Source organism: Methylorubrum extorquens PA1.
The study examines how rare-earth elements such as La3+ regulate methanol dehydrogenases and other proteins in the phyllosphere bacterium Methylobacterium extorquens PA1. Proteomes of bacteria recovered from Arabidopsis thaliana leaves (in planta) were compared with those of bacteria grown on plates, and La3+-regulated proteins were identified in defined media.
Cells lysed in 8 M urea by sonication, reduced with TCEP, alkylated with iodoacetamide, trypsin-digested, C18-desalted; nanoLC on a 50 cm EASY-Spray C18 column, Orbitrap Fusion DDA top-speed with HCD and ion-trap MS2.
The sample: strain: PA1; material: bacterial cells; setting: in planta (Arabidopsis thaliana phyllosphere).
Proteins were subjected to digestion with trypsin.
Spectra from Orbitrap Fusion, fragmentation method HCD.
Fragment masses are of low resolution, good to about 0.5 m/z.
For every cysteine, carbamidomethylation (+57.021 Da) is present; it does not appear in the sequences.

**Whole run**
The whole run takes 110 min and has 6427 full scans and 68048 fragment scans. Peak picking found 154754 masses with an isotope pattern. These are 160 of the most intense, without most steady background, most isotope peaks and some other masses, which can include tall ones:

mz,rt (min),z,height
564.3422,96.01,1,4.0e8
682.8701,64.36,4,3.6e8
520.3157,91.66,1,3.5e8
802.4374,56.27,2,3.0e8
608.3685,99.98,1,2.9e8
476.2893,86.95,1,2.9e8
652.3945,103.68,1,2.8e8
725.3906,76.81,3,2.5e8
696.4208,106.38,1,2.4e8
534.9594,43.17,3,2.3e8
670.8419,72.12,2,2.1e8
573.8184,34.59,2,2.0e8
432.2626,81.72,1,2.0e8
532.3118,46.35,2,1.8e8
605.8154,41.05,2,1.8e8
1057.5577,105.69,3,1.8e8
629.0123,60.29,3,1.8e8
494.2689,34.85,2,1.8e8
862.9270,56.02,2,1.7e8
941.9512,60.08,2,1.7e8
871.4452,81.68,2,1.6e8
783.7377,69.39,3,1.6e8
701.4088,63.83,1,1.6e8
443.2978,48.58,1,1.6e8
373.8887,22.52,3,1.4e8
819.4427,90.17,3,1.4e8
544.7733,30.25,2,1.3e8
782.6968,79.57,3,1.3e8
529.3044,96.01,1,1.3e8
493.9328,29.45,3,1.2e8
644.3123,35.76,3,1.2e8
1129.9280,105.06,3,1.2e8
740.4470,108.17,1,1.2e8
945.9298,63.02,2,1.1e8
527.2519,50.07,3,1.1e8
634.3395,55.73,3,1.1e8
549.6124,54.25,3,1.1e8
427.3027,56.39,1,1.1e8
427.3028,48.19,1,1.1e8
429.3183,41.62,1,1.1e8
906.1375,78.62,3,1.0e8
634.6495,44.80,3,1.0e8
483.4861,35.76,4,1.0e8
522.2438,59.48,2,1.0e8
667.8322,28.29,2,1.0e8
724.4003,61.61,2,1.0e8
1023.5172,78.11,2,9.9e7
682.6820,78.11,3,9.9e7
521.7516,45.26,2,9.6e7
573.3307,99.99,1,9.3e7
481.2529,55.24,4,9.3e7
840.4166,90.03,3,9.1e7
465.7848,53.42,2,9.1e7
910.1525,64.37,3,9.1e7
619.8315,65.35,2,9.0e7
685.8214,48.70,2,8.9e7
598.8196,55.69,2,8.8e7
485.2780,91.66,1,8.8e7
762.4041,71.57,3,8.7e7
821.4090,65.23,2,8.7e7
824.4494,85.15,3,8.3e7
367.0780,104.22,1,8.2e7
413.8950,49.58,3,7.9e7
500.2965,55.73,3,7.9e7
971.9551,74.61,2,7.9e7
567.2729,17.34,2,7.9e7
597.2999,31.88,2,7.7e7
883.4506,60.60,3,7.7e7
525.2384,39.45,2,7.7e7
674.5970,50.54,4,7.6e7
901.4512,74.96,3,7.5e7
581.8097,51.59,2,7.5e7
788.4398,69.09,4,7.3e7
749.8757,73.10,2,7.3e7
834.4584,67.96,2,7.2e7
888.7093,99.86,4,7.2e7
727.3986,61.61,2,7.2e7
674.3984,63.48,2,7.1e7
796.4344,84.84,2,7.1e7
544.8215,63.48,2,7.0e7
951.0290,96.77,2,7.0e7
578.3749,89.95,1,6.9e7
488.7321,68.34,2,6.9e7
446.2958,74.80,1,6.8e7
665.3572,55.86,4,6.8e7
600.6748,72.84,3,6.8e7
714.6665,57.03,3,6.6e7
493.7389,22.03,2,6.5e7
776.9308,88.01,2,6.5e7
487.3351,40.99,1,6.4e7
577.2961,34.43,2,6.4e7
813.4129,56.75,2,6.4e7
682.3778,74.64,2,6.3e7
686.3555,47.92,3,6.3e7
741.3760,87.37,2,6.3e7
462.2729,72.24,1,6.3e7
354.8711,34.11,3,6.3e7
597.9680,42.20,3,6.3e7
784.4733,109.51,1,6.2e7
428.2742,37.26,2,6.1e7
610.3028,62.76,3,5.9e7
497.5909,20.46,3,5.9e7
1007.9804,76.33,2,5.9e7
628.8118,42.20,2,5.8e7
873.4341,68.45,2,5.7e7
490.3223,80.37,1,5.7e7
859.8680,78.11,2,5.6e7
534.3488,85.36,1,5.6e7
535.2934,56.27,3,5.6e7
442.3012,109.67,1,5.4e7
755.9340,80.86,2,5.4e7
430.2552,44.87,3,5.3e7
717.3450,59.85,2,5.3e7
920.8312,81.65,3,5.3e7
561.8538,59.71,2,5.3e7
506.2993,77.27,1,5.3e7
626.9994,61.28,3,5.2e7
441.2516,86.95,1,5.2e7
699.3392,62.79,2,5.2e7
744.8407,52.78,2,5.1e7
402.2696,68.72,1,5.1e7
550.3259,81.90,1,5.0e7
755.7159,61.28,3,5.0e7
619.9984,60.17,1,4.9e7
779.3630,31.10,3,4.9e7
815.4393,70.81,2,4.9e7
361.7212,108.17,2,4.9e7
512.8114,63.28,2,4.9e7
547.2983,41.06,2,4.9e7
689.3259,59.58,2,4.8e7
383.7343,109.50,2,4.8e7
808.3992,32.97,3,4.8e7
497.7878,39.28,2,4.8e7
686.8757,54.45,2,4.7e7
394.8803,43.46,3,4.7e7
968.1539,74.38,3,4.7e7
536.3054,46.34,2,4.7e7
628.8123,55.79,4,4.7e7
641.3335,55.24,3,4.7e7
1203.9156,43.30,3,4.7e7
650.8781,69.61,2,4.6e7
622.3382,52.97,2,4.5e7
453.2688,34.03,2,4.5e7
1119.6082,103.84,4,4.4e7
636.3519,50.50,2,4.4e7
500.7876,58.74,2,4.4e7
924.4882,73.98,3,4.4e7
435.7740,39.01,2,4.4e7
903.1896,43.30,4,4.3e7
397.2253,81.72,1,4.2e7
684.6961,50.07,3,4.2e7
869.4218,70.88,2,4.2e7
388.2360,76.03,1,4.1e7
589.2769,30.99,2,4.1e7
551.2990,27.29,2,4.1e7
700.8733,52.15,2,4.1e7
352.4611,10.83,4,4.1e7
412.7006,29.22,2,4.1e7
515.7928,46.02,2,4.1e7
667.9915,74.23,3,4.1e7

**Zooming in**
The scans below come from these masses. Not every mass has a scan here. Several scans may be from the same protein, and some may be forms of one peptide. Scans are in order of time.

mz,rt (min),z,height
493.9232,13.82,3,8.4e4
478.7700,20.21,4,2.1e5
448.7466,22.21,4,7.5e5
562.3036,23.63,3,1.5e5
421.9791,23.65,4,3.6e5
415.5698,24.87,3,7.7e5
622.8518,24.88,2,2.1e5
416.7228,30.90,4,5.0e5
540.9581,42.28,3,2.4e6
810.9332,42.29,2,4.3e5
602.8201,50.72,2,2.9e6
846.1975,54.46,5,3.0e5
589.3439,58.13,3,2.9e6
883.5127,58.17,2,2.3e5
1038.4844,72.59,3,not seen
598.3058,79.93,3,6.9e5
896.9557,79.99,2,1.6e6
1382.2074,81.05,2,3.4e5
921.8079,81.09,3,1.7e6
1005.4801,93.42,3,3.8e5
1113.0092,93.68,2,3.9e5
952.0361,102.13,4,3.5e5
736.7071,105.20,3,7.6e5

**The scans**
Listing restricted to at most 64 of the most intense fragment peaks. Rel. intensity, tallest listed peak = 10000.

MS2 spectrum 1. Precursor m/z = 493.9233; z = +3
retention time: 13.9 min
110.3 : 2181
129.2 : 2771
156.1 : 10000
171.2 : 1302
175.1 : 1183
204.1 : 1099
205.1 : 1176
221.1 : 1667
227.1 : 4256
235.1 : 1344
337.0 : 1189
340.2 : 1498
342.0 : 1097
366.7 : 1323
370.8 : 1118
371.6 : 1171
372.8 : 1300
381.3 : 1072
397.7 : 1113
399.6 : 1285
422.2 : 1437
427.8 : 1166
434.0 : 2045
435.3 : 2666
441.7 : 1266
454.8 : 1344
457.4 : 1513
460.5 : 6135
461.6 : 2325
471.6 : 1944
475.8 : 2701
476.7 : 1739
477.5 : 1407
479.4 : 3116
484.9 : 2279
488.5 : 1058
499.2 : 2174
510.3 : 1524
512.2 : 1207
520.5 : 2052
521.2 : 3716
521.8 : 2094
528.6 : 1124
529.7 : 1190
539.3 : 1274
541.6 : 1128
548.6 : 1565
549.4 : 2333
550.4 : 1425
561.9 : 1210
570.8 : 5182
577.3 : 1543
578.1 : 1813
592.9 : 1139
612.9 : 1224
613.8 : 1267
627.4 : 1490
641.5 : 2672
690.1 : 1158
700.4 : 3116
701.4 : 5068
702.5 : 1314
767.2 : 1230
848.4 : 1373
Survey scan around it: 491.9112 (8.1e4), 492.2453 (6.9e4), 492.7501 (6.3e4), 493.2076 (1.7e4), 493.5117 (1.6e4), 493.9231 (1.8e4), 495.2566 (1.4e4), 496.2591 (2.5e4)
Proposed peptide: TPKRDEDGAAVIAH
Conf.: 99%
Fragment matches: 110.3 imm. H, 156.1 y1, 227.1 y2, 340.2 y3, 460.5 y13(3+), 499.2 y10(2+), 510.3 y5, 521.2 b10(2+), 570.8 b11(2+), 577.3 y11(2+), 627.4 b12(2+), 641.5 y12(2+), 690.1 y13(2+)

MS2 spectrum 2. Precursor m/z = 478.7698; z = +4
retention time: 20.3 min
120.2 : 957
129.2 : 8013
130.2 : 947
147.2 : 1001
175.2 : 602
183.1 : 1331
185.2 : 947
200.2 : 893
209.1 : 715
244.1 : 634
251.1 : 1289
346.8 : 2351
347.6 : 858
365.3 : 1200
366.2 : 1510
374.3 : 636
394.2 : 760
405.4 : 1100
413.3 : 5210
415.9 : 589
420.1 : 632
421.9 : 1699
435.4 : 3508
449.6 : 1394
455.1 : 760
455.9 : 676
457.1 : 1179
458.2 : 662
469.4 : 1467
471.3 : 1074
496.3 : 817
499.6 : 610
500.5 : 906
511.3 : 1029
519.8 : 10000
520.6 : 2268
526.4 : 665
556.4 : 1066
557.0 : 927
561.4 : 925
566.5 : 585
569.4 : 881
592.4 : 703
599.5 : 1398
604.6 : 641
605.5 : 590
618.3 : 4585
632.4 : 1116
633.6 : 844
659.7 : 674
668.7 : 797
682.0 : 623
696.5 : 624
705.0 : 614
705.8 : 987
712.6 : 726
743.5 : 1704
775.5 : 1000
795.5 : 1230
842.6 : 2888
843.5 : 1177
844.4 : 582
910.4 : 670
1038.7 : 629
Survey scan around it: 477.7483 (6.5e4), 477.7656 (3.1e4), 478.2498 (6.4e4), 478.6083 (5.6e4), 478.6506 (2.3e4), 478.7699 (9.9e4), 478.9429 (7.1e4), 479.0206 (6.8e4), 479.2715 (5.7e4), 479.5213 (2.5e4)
Proposed peptide: VKQFGSQVPMKRPGQPK
Conf.: 99%
Fragment matches: 120.2 imm. F, 129.2 y1-H2O, 147.2 y1, 200.2 a2, 244.1 y2, 471.3 y8(2+), 519.8 y9(2+) or y14(3+), 526.4 y5, 569.4 y10(2+), 696.5 y13-H2O(2+), 705.8 y13(2+), 775.5 b7, 1038.7 y9

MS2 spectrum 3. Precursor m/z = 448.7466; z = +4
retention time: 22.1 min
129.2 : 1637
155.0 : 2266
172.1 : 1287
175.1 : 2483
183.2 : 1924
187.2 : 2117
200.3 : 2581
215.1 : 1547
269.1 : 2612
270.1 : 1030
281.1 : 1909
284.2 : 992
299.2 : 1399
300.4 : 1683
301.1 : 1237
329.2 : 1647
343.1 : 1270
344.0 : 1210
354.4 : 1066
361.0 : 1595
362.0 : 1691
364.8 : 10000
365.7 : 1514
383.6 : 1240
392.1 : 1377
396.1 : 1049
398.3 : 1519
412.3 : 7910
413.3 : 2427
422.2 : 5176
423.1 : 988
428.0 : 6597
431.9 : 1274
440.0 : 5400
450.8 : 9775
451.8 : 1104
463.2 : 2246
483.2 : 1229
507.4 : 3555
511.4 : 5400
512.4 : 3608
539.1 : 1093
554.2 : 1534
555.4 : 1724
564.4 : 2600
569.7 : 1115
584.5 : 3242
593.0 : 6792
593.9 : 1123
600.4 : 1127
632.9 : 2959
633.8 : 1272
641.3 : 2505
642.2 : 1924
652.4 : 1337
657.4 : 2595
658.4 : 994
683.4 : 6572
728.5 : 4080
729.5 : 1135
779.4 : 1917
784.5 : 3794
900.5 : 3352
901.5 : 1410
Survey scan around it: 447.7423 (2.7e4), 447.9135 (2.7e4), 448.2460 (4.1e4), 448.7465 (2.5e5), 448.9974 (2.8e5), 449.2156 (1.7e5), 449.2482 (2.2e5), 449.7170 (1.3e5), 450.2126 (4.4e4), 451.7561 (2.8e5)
Proposed peptide: KAVLVPGNIGDAGHCKR
Conf.: 99%
Fragment matches: 172.1 a2, 175.1 y1, 183.2 b2-NH3, 200.3 b2, 299.2 b3, 329.2 y5(2+), 364.8 y6(2+), 412.3 b4, 413.3 b4 iso1, 428.0 y12(3+), 450.8 y8(2+), 463.2 y3, 507.4 y9(2+), 511.4 b5, 555.4 y10-H2O(2+) or y16(3+), 564.4 y10(2+), 593.0 y11(2+), 600.4 y4, 641.3 y12(2+), 657.4 y5, 658.4 y5 iso1, 728.5 y6, 729.5 y6 iso1, 779.4 b8, 900.5 y8, 901.5 y8 iso1

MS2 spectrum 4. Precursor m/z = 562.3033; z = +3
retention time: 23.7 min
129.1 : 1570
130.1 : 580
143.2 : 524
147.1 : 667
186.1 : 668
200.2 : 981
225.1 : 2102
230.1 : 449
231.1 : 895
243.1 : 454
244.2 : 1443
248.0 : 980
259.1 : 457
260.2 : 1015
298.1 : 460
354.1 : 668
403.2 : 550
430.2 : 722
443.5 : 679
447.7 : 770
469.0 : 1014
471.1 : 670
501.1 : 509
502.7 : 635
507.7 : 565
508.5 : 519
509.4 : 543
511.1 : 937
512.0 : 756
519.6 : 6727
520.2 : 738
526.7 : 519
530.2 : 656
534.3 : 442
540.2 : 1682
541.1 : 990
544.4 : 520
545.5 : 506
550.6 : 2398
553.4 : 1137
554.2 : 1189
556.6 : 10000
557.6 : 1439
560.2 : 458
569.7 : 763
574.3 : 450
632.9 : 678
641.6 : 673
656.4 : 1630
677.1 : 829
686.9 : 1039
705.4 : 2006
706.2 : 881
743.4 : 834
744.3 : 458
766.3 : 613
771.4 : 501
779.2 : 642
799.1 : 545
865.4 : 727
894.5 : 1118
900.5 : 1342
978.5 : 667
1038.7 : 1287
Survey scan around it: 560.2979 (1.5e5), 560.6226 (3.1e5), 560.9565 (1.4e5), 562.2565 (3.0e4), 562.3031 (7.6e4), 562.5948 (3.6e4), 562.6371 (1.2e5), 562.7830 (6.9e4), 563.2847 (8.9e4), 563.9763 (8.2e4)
Compared with scan 2, the neutral mass is about 227.16 Da lighter. Shared peaks include that scan's y1, y2, y9 and y13(2+).
Proposed peptide: QFGSQVPMKRPGQPK
Conf.: 99%
Fragment matches: 129.1 y1-H2O, 147.1 y1, 244.2 y2, 259.1 b2-NH3, 403.2 b4-NH3, 519.6 y9(2+) or y14(3+), 530.2 b5-H2O, 556.6 precursor-H2O(3+), 677.1 y12(2+), 705.4 y13(2+), 1038.7 y9

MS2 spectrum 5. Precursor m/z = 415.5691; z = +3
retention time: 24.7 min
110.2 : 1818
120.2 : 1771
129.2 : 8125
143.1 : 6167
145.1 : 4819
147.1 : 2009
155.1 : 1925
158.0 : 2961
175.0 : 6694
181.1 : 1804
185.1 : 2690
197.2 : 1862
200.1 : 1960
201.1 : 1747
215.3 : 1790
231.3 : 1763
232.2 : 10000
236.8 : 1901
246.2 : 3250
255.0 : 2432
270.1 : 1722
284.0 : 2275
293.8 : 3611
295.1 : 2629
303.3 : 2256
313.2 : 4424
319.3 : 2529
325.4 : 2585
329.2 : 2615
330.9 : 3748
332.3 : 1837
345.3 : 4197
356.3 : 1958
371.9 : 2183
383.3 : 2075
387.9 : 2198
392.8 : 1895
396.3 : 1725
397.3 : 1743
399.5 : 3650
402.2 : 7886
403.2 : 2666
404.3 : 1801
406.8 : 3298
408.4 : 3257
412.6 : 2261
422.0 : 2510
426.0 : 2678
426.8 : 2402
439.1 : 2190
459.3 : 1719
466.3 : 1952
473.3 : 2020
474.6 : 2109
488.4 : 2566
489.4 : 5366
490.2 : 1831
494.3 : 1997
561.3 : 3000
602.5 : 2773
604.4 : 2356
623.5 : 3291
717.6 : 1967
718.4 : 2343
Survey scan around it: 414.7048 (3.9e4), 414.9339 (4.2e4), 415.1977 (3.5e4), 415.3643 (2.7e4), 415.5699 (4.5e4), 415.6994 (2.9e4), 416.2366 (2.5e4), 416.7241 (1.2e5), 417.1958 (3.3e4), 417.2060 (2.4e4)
Proposed peptide: KAIITGGDSGIGR
Conf.: 99%
Fragment matches: 175.0 y1, 200.1 b2, 232.2 y2, 313.2 b3, 345.3 y3, 402.2 y4, 403.2 y4 iso1, 489.4 y5, 490.2 y5 iso1, 604.4 y6, 718.4 y8

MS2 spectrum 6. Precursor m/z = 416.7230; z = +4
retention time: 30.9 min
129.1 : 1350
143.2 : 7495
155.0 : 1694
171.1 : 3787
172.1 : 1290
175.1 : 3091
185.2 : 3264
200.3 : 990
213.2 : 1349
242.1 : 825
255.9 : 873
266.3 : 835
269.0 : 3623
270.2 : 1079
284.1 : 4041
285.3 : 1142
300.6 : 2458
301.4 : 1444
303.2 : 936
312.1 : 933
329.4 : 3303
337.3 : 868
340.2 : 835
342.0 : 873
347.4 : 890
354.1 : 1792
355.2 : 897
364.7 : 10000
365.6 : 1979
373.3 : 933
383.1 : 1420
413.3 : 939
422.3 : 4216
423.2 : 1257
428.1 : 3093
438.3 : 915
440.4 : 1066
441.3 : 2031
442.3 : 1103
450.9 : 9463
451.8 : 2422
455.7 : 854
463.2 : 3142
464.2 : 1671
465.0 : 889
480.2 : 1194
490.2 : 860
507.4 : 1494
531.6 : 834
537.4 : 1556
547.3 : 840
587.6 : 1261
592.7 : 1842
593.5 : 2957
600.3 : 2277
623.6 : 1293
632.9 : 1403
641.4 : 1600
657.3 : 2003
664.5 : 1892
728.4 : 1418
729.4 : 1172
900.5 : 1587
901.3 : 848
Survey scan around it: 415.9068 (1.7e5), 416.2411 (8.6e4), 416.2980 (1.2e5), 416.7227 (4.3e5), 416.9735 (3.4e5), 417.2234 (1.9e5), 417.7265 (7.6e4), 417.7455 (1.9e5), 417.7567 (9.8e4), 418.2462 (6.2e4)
Relative to scan 3, this peptide measures about 128.09 Da lighter. Recurring here: that scan's y5(2+), y6, y6(2+), y8, y8(2+), y9(2+), y12(2+) and y12(3+). Moved by the same mass: that scan's b3 to 171.1 (b2 here), b4 to 284.1 (b3 here).
Proposed peptide: AVLVPGNIGDAGHCKR
Conf.: 99%
Fragment matches: 143.2 a2, 171.1 b2, 175.1 y1, 284.1 b3, 303.2 y2, 329.4 y5(2+), 364.7 y6(2+), 422.3 y7(2+), 428.1 y12(3+), 450.9 y8(2+), 463.2 y3, 480.2 b5, 507.4 y9(2+), 600.3 y4, 641.4 y12(2+), 657.3 y5, 728.4 y6, 900.5 y8, 901.3 y8 iso1

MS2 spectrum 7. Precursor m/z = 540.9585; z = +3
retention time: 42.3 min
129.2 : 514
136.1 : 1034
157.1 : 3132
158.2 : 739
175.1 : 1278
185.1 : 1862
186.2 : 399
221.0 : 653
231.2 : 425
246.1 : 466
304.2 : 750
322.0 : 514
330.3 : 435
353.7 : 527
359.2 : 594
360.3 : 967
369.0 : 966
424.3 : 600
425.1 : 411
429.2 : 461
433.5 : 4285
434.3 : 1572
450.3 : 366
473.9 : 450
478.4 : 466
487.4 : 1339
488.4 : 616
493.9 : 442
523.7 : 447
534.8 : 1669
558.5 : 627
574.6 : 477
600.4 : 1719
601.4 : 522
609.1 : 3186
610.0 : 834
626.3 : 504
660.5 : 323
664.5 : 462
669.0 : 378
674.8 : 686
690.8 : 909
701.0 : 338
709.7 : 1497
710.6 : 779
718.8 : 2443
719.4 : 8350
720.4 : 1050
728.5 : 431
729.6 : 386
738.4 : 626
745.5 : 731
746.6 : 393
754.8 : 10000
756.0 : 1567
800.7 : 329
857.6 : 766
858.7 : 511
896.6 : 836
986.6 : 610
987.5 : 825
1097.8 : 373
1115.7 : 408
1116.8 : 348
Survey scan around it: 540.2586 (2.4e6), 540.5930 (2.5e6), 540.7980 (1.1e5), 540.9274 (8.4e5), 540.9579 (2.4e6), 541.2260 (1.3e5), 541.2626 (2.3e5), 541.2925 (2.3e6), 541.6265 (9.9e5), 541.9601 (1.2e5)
Proposed peptide: IAGYTEEEKLQIAR
Conf.: 99%
Fragment matches: 136.1 imm. Y, 157.1 a2 or y1-H2O, 175.1 y1, 185.1 b2, 246.1 y2, 359.2 y3, 429.2 y7(2+), 487.4 y4, 493.9 y8(2+), 558.5 y9(2+), 600.4 y5, 601.4 y5 iso1, 609.1 y10(2+), 690.8 y11(2+), 718.8 y12(2+), 728.5 y6, 754.8 y13(2+), 857.6 y7, 858.7 y7 iso1, 986.6 y8, 1115.7 y9, 1116.8 y9 iso1

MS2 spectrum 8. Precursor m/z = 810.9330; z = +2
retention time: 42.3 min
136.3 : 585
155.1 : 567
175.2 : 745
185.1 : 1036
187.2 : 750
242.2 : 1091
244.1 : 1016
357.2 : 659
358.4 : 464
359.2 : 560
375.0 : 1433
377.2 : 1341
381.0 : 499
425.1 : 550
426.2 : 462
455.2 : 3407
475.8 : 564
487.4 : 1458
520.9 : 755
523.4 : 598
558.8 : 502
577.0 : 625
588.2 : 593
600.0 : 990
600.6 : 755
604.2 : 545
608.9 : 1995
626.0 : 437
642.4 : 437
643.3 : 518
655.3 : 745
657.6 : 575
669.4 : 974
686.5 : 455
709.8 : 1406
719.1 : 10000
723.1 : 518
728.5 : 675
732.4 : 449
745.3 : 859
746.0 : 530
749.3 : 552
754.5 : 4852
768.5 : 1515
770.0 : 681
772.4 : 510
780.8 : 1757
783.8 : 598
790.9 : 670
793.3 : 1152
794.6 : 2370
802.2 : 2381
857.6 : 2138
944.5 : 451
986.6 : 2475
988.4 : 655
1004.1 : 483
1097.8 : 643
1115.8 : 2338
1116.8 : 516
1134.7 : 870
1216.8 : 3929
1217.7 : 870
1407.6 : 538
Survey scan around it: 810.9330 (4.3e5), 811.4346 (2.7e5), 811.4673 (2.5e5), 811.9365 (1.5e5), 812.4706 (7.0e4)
Same neutral mass as scan 7, at another charge and at about the same time. Recurring here: that scan's y4, y6, y7, y8, y9, y10(2+), y12(2+) and y13(2+).
Proposed peptide: IAGYTEEEKLQIAR
Conf.: 99%
Fragment matches: 136.3 imm. Y, 175.2 y1, 185.1 b2, 242.2 b3, 359.2 y3, 377.2 a4, 487.4 y4, 600.0 y10-H2O(2+), 608.9 y10(2+), 719.1 y12(2+), 728.5 y6, 754.5 y13(2+), 802.2 precursor-H2O(2+), 857.6 y7, 986.6 y8, 1097.8 y9-H2O, 1115.8 y9, 1116.8 y9 iso1, 1134.7 b10, 1216.8 y10, 1217.7 y10 iso1

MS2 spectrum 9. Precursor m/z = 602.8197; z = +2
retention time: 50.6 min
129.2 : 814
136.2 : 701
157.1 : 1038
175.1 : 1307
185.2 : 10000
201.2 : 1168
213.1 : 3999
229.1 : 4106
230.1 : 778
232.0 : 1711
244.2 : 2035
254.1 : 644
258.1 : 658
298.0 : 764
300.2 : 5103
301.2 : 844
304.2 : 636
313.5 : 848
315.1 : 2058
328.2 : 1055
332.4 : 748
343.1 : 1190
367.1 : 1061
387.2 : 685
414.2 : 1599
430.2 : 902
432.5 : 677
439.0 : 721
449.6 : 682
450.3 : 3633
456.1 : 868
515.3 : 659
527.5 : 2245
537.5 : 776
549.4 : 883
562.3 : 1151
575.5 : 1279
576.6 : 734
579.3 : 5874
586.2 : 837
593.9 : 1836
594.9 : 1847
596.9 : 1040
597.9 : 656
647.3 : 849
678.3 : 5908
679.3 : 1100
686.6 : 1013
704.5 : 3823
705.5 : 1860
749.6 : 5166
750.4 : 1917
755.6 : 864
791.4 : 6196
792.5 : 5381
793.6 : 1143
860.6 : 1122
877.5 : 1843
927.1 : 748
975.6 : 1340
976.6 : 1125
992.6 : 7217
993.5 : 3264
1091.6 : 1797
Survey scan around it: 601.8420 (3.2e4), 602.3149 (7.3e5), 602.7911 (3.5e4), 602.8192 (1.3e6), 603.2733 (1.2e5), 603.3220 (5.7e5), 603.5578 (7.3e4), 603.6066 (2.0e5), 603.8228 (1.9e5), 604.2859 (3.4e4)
Proposed peptide: IVDQAVEAFGR
Conf.: 99%
Fragment matches: 157.1 y1-H2O, 175.1 y1, 185.2 a2, 213.1 b2, 232.0 y2, 300.2 a3, 328.2 b3, 450.3 y4, 456.1 b4, 527.5 b5, 537.5 y10-H2O(2+), 562.3 y5-NH3, 579.3 y5, 593.9 precursor-H2O(2+), 678.3 y6, 679.3 y6 iso1, 749.6 y7, 750.4 y7 iso1, 755.6 b7, 877.5 y8, 975.6 y9-NH3, 992.6 y9, 993.5 y9 iso1, 1091.6 y10

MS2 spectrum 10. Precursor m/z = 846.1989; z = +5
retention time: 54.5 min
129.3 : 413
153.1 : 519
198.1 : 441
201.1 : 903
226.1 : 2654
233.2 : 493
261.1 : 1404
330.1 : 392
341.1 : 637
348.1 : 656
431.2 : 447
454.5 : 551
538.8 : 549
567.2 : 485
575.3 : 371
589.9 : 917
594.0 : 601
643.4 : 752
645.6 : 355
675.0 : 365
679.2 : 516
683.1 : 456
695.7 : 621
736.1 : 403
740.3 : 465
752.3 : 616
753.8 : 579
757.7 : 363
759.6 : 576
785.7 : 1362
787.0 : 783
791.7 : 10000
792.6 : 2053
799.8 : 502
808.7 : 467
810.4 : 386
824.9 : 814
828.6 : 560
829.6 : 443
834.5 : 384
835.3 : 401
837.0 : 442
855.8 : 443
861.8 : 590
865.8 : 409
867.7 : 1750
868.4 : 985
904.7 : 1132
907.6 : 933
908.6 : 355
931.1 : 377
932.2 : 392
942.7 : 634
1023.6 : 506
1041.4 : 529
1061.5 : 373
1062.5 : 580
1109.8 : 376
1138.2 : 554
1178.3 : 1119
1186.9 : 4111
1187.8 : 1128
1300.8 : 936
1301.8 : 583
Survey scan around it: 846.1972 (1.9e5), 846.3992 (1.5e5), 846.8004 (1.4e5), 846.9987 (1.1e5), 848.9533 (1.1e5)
Proposed peptide: MESFPKPPFPDQPQPMPGATNAMNPKPDHGETSYKGSGR with an M+1 precursor
Conf.: 90%
Fragment matches: 233.2 a2, 261.1 b2, 330.1 b3-H2O, 348.1 b3, 589.9 y11(2+), 785.7 y23-H2O(3+) or y23-NH3(3+), 791.7 y23(3+), 867.7 y25(3+), 931.1 y17(2+), 1041.4 y10, 1061.5 b9, 1109.8 y21(2+), 1138.2 y22(2+), 1186.9 y23(2+), 1300.8 y25(2+)

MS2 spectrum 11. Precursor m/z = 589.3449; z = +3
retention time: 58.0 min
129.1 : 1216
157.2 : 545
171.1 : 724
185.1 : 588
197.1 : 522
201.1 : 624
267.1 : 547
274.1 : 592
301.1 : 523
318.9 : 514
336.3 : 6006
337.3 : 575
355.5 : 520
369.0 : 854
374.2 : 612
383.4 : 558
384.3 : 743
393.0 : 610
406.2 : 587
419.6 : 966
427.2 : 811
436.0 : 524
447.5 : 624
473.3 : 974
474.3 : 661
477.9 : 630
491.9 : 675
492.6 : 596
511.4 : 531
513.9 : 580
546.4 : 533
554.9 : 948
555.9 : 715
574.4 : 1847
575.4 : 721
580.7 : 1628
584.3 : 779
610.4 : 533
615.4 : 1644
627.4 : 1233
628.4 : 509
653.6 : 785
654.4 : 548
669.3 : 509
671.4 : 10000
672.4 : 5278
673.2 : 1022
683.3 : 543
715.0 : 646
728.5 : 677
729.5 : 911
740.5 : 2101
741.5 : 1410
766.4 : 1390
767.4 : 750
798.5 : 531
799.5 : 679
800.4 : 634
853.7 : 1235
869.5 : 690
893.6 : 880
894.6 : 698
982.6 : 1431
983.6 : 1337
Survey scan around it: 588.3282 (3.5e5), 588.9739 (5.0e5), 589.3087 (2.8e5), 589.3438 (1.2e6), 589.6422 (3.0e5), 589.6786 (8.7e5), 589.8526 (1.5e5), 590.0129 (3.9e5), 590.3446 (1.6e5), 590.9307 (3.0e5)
Proposed peptide: IADKQAILEIPTVAQR
Conf.: 99%
Fragment matches: 185.1 b2, 336.3 y6(2+), 374.2 y3, 427.2 b8(2+), 473.3 y4, 491.9 b9(2+), 513.9 y9(2+), 574.4 y5, 575.4 y5 iso1, 610.4 b6-NH3, 627.4 b6, 628.4 b6 iso1, 671.4 y6, 672.4 y6 iso1, 740.5 b7, 766.4 y7-H2O, 767.4 y7-H2O iso1, 853.7 b8, 982.6 b9

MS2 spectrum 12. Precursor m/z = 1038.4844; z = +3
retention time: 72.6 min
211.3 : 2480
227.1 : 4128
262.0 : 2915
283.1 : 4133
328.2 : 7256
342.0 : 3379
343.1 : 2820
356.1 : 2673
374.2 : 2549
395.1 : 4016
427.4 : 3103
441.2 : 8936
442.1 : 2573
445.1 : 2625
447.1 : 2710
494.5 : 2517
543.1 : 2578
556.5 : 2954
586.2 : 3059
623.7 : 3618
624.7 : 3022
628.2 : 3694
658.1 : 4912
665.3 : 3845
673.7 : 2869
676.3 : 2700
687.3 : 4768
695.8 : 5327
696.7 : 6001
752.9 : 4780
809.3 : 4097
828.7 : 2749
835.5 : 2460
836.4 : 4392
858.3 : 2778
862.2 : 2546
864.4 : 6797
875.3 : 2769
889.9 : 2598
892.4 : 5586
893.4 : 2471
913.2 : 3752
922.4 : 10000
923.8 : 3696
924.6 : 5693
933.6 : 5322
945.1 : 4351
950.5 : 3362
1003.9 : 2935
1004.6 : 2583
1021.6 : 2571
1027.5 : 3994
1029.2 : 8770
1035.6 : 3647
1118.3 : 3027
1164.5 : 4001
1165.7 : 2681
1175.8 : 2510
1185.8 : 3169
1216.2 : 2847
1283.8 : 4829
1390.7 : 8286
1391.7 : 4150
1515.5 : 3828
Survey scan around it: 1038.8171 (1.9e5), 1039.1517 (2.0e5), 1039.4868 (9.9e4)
Proposed peptide: VDILVNNAAHQATFNDPEEISDEEWEK
Conf.: 90%
Fragment matches: 328.2 b3, 441.2 b4, 442.1 b4 iso1, 695.8 y11(2+), 835.5 y6, 922.4 y7, 1035.6 y8, 1164.5 y9, 1165.7 y9 iso1, 1390.7 y11, 1391.7 y11 iso1

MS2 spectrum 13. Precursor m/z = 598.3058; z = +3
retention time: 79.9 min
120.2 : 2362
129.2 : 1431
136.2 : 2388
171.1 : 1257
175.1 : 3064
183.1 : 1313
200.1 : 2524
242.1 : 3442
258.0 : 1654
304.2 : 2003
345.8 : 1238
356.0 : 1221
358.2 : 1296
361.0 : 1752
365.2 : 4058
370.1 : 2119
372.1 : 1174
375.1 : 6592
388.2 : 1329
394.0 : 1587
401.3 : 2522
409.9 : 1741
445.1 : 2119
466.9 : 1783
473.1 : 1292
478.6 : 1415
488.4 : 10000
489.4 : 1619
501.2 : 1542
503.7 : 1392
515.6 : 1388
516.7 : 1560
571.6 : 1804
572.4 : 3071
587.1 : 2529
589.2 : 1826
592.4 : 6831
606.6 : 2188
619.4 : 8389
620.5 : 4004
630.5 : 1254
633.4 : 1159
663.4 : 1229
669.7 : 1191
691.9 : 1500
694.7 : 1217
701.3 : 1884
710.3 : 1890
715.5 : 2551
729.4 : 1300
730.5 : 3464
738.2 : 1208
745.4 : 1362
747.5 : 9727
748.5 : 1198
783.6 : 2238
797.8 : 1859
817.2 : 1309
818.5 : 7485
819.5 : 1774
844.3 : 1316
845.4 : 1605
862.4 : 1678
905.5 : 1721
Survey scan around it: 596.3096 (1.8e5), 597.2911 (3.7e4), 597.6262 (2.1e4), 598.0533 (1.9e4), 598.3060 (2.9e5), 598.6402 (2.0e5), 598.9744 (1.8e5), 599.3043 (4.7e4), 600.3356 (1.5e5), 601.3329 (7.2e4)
Proposed peptide: GAIQNYTGGLAQMLAER
Conf.: 99%
Fragment matches: 136.2 imm. Y, 175.1 y1, 242.1 b3, 304.2 y2, 358.2 y3-NH3, 375.1 y3, 409.9 y7(2+), 488.4 y4, 489.4 y4 iso1, 592.4 precursor-H2O(3+), 619.4 y5, 620.5 y5 iso1, 729.4 y6-H2O, 730.5 b7-H2O or y6-NH3, 745.4 b15(2+), 747.5 y6, 818.5 y7, 819.5 y7 iso1, 862.4 b9

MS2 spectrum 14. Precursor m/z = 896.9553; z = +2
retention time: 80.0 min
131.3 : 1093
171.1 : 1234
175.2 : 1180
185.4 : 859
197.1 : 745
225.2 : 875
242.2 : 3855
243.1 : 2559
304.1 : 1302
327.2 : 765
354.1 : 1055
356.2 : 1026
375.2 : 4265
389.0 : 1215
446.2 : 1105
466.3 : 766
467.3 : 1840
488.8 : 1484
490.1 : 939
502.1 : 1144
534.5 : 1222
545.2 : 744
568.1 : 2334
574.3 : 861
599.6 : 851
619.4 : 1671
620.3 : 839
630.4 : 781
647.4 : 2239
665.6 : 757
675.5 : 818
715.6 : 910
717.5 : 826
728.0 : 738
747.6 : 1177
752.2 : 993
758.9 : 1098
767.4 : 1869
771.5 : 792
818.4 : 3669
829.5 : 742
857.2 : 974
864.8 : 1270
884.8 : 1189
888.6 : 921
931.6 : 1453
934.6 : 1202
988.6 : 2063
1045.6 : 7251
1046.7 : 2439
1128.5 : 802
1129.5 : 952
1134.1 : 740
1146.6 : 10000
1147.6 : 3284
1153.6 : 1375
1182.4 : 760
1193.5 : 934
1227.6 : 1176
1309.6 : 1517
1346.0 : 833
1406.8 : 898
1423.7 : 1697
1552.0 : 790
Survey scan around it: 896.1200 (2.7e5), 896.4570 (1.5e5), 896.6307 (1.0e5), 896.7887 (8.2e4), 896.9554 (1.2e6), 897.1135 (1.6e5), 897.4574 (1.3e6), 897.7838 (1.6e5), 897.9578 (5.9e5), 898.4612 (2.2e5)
The same neutral mass as scan 13, at another charge and at about the same time. The peaks in common include that scan's b3, y1, y2, y3, y5, y6 and y7.
Proposed peptide: GAIQNYTGGLAQMLAER
Conf.: 99%
Fragment matches: 175.2 y1, 242.2 b3, 304.1 y2, 375.2 y3, 467.3 b5-NH3, 619.4 y5, 620.3 y5 iso1, 630.4 b6-NH3, 647.4 b6, 747.6 y6, 767.4 y14-H2O(2+), 818.4 y7, 931.6 y8, 988.6 y9, 1045.6 y10, 1128.5 y11-H2O, 1129.5 y11-NH3, 1146.6 y11, 1147.6 y11 iso1, 1309.6 y12, 1406.8 y13-NH3, 1423.7 y13

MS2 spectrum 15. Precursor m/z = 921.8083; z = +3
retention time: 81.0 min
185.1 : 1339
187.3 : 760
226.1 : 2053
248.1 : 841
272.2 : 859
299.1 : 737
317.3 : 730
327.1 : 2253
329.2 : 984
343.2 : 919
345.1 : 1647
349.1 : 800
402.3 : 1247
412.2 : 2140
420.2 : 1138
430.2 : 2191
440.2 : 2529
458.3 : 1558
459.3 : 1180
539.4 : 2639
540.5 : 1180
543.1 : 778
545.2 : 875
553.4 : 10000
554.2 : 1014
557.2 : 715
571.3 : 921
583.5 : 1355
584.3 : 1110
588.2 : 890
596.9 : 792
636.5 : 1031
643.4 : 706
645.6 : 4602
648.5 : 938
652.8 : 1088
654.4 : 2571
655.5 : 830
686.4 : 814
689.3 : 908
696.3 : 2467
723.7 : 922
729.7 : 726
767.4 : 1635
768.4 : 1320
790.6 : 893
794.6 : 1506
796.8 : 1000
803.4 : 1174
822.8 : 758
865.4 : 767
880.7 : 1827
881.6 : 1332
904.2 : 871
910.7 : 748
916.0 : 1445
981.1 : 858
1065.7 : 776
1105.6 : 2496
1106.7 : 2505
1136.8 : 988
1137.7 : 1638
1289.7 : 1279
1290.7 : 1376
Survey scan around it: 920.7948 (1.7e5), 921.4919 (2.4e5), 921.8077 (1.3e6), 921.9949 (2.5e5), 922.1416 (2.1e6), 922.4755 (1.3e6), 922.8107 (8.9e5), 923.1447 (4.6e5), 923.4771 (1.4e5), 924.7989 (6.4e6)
Proposed peptide: EGSAIINTTSVNADTPSPQLLAYATTK
Conf.: 99%
Fragment matches: 187.3 b2, 248.1 y2, 317.3 a4, 345.1 b4, 349.1 y3, 402.3 y4-H2O, 420.2 y4, 430.2 a5, 440.2 b5-H2O, 458.3 b5, 553.4 y10(2+) or b6-H2O, 571.3 b6, 583.5 y5, 596.9 y11(2+), 645.6 y12(2+), 654.4 y6, 655.5 y6 iso1, 696.3 y13(2+), 767.4 y7, 880.7 y8, 881.6 y8 iso1, 916.0 precursor-H2O(3+), 1105.6 y10, 1289.7 y12

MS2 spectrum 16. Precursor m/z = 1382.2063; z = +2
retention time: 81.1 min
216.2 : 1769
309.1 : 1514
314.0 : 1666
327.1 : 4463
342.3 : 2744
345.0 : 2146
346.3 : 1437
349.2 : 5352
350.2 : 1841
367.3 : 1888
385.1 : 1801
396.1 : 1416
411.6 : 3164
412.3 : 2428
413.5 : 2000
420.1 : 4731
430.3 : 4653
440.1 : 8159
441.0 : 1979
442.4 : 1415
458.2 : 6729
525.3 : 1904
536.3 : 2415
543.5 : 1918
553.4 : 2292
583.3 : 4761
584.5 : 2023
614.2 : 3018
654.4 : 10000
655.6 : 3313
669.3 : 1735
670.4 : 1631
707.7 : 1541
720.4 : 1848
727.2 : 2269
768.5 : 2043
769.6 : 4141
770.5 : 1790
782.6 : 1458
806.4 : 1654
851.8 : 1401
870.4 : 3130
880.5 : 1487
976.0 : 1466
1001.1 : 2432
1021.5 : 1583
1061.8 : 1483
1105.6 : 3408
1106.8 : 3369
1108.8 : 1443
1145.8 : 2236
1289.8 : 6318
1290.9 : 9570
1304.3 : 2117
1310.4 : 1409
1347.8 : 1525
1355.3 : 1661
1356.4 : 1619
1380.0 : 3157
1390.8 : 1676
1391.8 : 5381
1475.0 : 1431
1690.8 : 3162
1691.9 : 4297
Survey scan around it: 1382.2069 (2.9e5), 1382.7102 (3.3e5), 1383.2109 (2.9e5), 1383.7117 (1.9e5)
Same neutral mass as scan 15, in a different charge state and at about the same time. Shared peaks include that scan's b5, y3, y4, y5, y6, y8, y10 and y12.
Proposed peptide: EGSAIINTTSVNADTPSPQLLAYATTK
Conf.: 90%
Fragment matches: 327.1 b4-H2O, 345.0 b4, 349.2 y3, 350.2 y3 iso1, 420.1 y4, 430.3 a5, 440.1 b5-H2O, 441.0 b5-H2O iso1, 458.2 b5, 553.4 b6-H2O, 583.3 y5, 584.5 y5 iso1, 654.4 y6, 655.6 y6 iso1, 768.5 b8-H2O, 870.4 b9-NH3, 880.5 y8, 1105.6 y10, 1289.8 y12, 1390.8 y13, 1690.8 y16

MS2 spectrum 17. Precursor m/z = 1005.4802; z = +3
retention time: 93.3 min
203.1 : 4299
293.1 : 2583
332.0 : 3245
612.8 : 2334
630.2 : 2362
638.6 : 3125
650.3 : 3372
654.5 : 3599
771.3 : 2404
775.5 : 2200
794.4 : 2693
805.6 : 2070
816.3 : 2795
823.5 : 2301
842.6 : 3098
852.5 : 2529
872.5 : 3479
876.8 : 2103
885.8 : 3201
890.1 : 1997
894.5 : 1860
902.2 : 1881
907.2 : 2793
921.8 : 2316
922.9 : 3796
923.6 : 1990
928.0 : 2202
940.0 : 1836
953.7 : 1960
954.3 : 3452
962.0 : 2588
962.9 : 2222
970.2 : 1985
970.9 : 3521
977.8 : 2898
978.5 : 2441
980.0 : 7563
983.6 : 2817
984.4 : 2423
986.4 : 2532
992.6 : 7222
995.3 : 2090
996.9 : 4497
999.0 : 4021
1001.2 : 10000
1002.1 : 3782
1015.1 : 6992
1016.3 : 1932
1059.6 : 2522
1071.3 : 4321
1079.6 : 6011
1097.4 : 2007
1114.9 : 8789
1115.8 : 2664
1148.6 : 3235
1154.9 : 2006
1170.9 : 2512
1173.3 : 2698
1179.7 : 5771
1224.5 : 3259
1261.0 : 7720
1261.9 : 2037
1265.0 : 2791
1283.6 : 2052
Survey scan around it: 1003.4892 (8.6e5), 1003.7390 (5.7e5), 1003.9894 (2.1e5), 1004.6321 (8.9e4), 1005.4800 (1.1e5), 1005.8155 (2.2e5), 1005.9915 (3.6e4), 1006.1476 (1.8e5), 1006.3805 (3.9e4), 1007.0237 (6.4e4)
Proposed peptide: SDEYYEAQALTLTDDLGDRVEAEALAR
Conf.: 90%
Fragment matches: 203.1 b2, 332.0 b3, 630.2 y6 or a5, 650.3 y12(2+), 816.3 y15(2+), 872.5 y16(2+), 922.9 y17(2+), 980.0 y18(2+), 986.4 b8, 1001.2 b18(2+), 1015.1 y19(2+), 1114.9 y21(2+), 1261.0 y23(2+)

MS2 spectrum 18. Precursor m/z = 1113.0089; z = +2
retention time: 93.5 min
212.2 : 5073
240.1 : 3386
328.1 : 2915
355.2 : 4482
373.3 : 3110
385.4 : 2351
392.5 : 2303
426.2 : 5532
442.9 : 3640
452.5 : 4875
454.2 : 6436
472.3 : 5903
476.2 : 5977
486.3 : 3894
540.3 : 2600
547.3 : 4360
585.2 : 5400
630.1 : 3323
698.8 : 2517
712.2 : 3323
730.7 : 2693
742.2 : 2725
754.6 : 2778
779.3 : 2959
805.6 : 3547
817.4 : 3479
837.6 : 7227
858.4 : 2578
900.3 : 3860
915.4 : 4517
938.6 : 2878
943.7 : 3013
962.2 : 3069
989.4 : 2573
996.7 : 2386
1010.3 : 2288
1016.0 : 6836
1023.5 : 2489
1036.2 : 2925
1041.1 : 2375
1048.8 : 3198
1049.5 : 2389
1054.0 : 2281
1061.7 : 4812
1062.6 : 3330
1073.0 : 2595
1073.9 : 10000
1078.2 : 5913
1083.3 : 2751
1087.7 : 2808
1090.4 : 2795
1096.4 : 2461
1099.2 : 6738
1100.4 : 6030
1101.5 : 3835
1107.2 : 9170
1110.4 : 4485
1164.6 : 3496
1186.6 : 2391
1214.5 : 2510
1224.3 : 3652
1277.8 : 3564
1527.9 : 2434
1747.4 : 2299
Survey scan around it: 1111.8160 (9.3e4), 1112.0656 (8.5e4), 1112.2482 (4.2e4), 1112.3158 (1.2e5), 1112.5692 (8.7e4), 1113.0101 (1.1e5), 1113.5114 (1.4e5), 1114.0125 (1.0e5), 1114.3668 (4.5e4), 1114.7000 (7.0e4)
Proposed peptide: EGADVLISYLDEEEDAAETR
Conf.: 99%
Fragment matches: 240.1 b3-H2O, 355.2 b4-H2O, 373.3 b4, 454.2 b5-H2O, 472.3 b5, 476.2 y4, 547.3 y5, 585.2 b6, 1048.8 y19(2+), 1049.5 y9, 1061.7 b10, 1062.6 b10 iso1, 1164.6 y10, 1277.8 y11, 1527.9 y13

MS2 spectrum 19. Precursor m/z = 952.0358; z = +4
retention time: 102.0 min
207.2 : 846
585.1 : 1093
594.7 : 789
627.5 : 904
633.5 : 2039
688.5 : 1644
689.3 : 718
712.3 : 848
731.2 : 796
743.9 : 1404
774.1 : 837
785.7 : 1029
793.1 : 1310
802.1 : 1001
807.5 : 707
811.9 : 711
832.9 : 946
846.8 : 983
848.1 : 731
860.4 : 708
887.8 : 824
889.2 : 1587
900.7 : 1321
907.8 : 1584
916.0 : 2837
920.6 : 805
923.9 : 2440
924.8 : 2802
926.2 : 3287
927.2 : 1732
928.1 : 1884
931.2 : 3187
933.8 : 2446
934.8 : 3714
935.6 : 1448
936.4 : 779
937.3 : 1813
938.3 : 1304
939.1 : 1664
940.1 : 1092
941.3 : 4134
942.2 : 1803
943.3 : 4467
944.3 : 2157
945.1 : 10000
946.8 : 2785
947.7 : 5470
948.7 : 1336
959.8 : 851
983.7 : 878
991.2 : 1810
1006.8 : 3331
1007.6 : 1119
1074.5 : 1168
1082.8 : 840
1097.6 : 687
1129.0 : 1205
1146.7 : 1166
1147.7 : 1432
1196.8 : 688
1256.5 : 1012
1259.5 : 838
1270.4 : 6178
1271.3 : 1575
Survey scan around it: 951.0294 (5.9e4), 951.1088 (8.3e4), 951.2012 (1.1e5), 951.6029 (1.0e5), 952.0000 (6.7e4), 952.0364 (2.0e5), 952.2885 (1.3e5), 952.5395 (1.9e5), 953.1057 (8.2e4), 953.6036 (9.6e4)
Proposed peptide: none found

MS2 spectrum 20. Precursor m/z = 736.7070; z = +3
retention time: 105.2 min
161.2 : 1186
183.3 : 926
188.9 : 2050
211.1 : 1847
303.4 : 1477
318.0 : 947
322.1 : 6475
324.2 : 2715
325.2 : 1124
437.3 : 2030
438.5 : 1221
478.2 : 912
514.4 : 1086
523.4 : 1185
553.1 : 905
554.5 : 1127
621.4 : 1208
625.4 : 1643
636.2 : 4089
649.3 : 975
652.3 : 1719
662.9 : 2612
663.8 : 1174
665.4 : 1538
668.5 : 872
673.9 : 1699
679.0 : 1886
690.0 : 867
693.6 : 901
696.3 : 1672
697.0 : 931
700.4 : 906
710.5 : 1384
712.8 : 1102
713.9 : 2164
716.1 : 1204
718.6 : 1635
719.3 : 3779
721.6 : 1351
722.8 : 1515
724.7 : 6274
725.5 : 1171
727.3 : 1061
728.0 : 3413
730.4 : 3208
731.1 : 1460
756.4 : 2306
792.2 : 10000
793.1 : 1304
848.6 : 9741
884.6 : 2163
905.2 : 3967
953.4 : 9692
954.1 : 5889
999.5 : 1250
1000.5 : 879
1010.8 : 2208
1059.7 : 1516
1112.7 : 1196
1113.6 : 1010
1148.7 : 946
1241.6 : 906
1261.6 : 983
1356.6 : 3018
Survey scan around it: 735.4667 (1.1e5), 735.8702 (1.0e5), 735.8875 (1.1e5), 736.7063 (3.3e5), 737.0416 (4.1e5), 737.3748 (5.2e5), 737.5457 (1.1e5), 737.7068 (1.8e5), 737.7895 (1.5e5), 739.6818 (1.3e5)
Proposed peptide: TSNPLILLDEIDKMGMDFR
Conf.: 99%
Fragment matches: 161.2 a2, 188.9 b2, 322.1 y2, 437.3 y3, 621.4 y10(2+), 625.4 y5, 636.2 y16(3+), 662.9 b12(2+), 679.0 y11(2+), 756.4 y6, 792.2 y13(2+), 848.6 y14(2+), 884.6 y7, 905.2 y15(2+), 953.4 y16(2+), 999.5 y8, 1000.5 y8 iso1, 1010.8 y17(2+), 1112.7 y9, 1113.6 y9 iso1, 1241.6 y10, 1356.6 y11

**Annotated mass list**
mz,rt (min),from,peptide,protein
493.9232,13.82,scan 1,TPKRDEDGAAVIAH,lon
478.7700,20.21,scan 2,VKQFGSQVPMKRPGQPK,Short-chain dehydrogenase/reductase SDR (A0A2N9AV94)
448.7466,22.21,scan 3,KAVLVPGNIGDAGHCKR,Short-chain dehydrogenase/reductase SDR (A0A2N9AV94)
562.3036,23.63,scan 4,QFGSQVPMKRPGQPK,Short-chain dehydrogenase/reductase SDR (A0A2N9AV94)
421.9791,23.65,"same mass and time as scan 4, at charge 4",QFGSQVPMKRPGQPK,Short-chain dehydrogenase/reductase SDR (A0A2N9AV94)
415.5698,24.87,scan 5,KAIITGGDSGIGR,Short-chain dehydrogenase/reductase SDR (A0A2N9AV94)
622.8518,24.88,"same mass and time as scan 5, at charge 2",KAIITGGDSGIGR,Short-chain dehydrogenase/reductase SDR (A0A2N9AV94)
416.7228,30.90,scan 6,AVLVPGNIGDAGHCKR,Short-chain dehydrogenase/reductase SDR (A0A2N9AV94)
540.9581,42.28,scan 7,IAGYTEEEKLQIAR,lon
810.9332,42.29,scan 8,IAGYTEEEKLQIAR,lon
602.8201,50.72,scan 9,IVDQAVEAFGR,Short-chain dehydrogenase/reductase SDR (A0A2N9AV94)
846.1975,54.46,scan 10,MESFPKPPFPDQPQPMPGATNAMNPKPDHGETSYKGSGR with an M+1 precursor,Short-chain dehydrogenase/reductase SDR (A0A2N9AV94)
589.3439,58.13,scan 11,IADKQAILEIPTVAQR,lon
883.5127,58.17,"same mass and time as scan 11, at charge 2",IADKQAILEIPTVAQR,lon
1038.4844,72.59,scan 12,VDILVNNAAHQATFNDPEEISDEEWEK,Short-chain dehydrogenase/reductase SDR (A0A2N9AV94)
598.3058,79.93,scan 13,GAIQNYTGGLAQMLAER,Short-chain dehydrogenase/reductase SDR (A0A2N9AV94)
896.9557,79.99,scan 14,GAIQNYTGGLAQMLAER,Short-chain dehydrogenase/reductase SDR (A0A2N9AV94)
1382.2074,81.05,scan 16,EGSAIINTTSVNADTPSPQLLAYATTK,Short-chain dehydrogenase/reductase SDR (A0A2N9AV94)
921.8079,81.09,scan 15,EGSAIINTTSVNADTPSPQLLAYATTK,Short-chain dehydrogenase/reductase SDR (A0A2N9AV94)
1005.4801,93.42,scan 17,SDEYYEAQALTLTDDLGDRVEAEALAR,lon
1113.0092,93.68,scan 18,EGADVLISYLDEEEDAAETR,Short-chain dehydrogenase/reductase SDR (A0A2N9AV94)
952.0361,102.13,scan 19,unlabelled,-
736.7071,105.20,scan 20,TSNPLILLDEIDKMGMDFR,lon

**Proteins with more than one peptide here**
- Scans 1, 7, 8, 11, 17 and 20: 5 peptides of Lon protease (lon, A0AAX3WQH4, Methylorubrum extorquens). These scans cover residues 113-139, 184-199, 421-439, 496-509 and 793-806 of its 806 residues.
- Scans 2, 3, 4, 5, 6, 9, 10, 12, 13, 14, 15, 16 and 18: 11 peptides of Short-chain dehydrogenase/reductase SDR (TK0001_4670, A0A2N9AV94, Methylorubrum extorquens). These scans cover residues 1-39, 44-56, 65-84, 93-147, 169-212 and 238-254 of its 285 residues.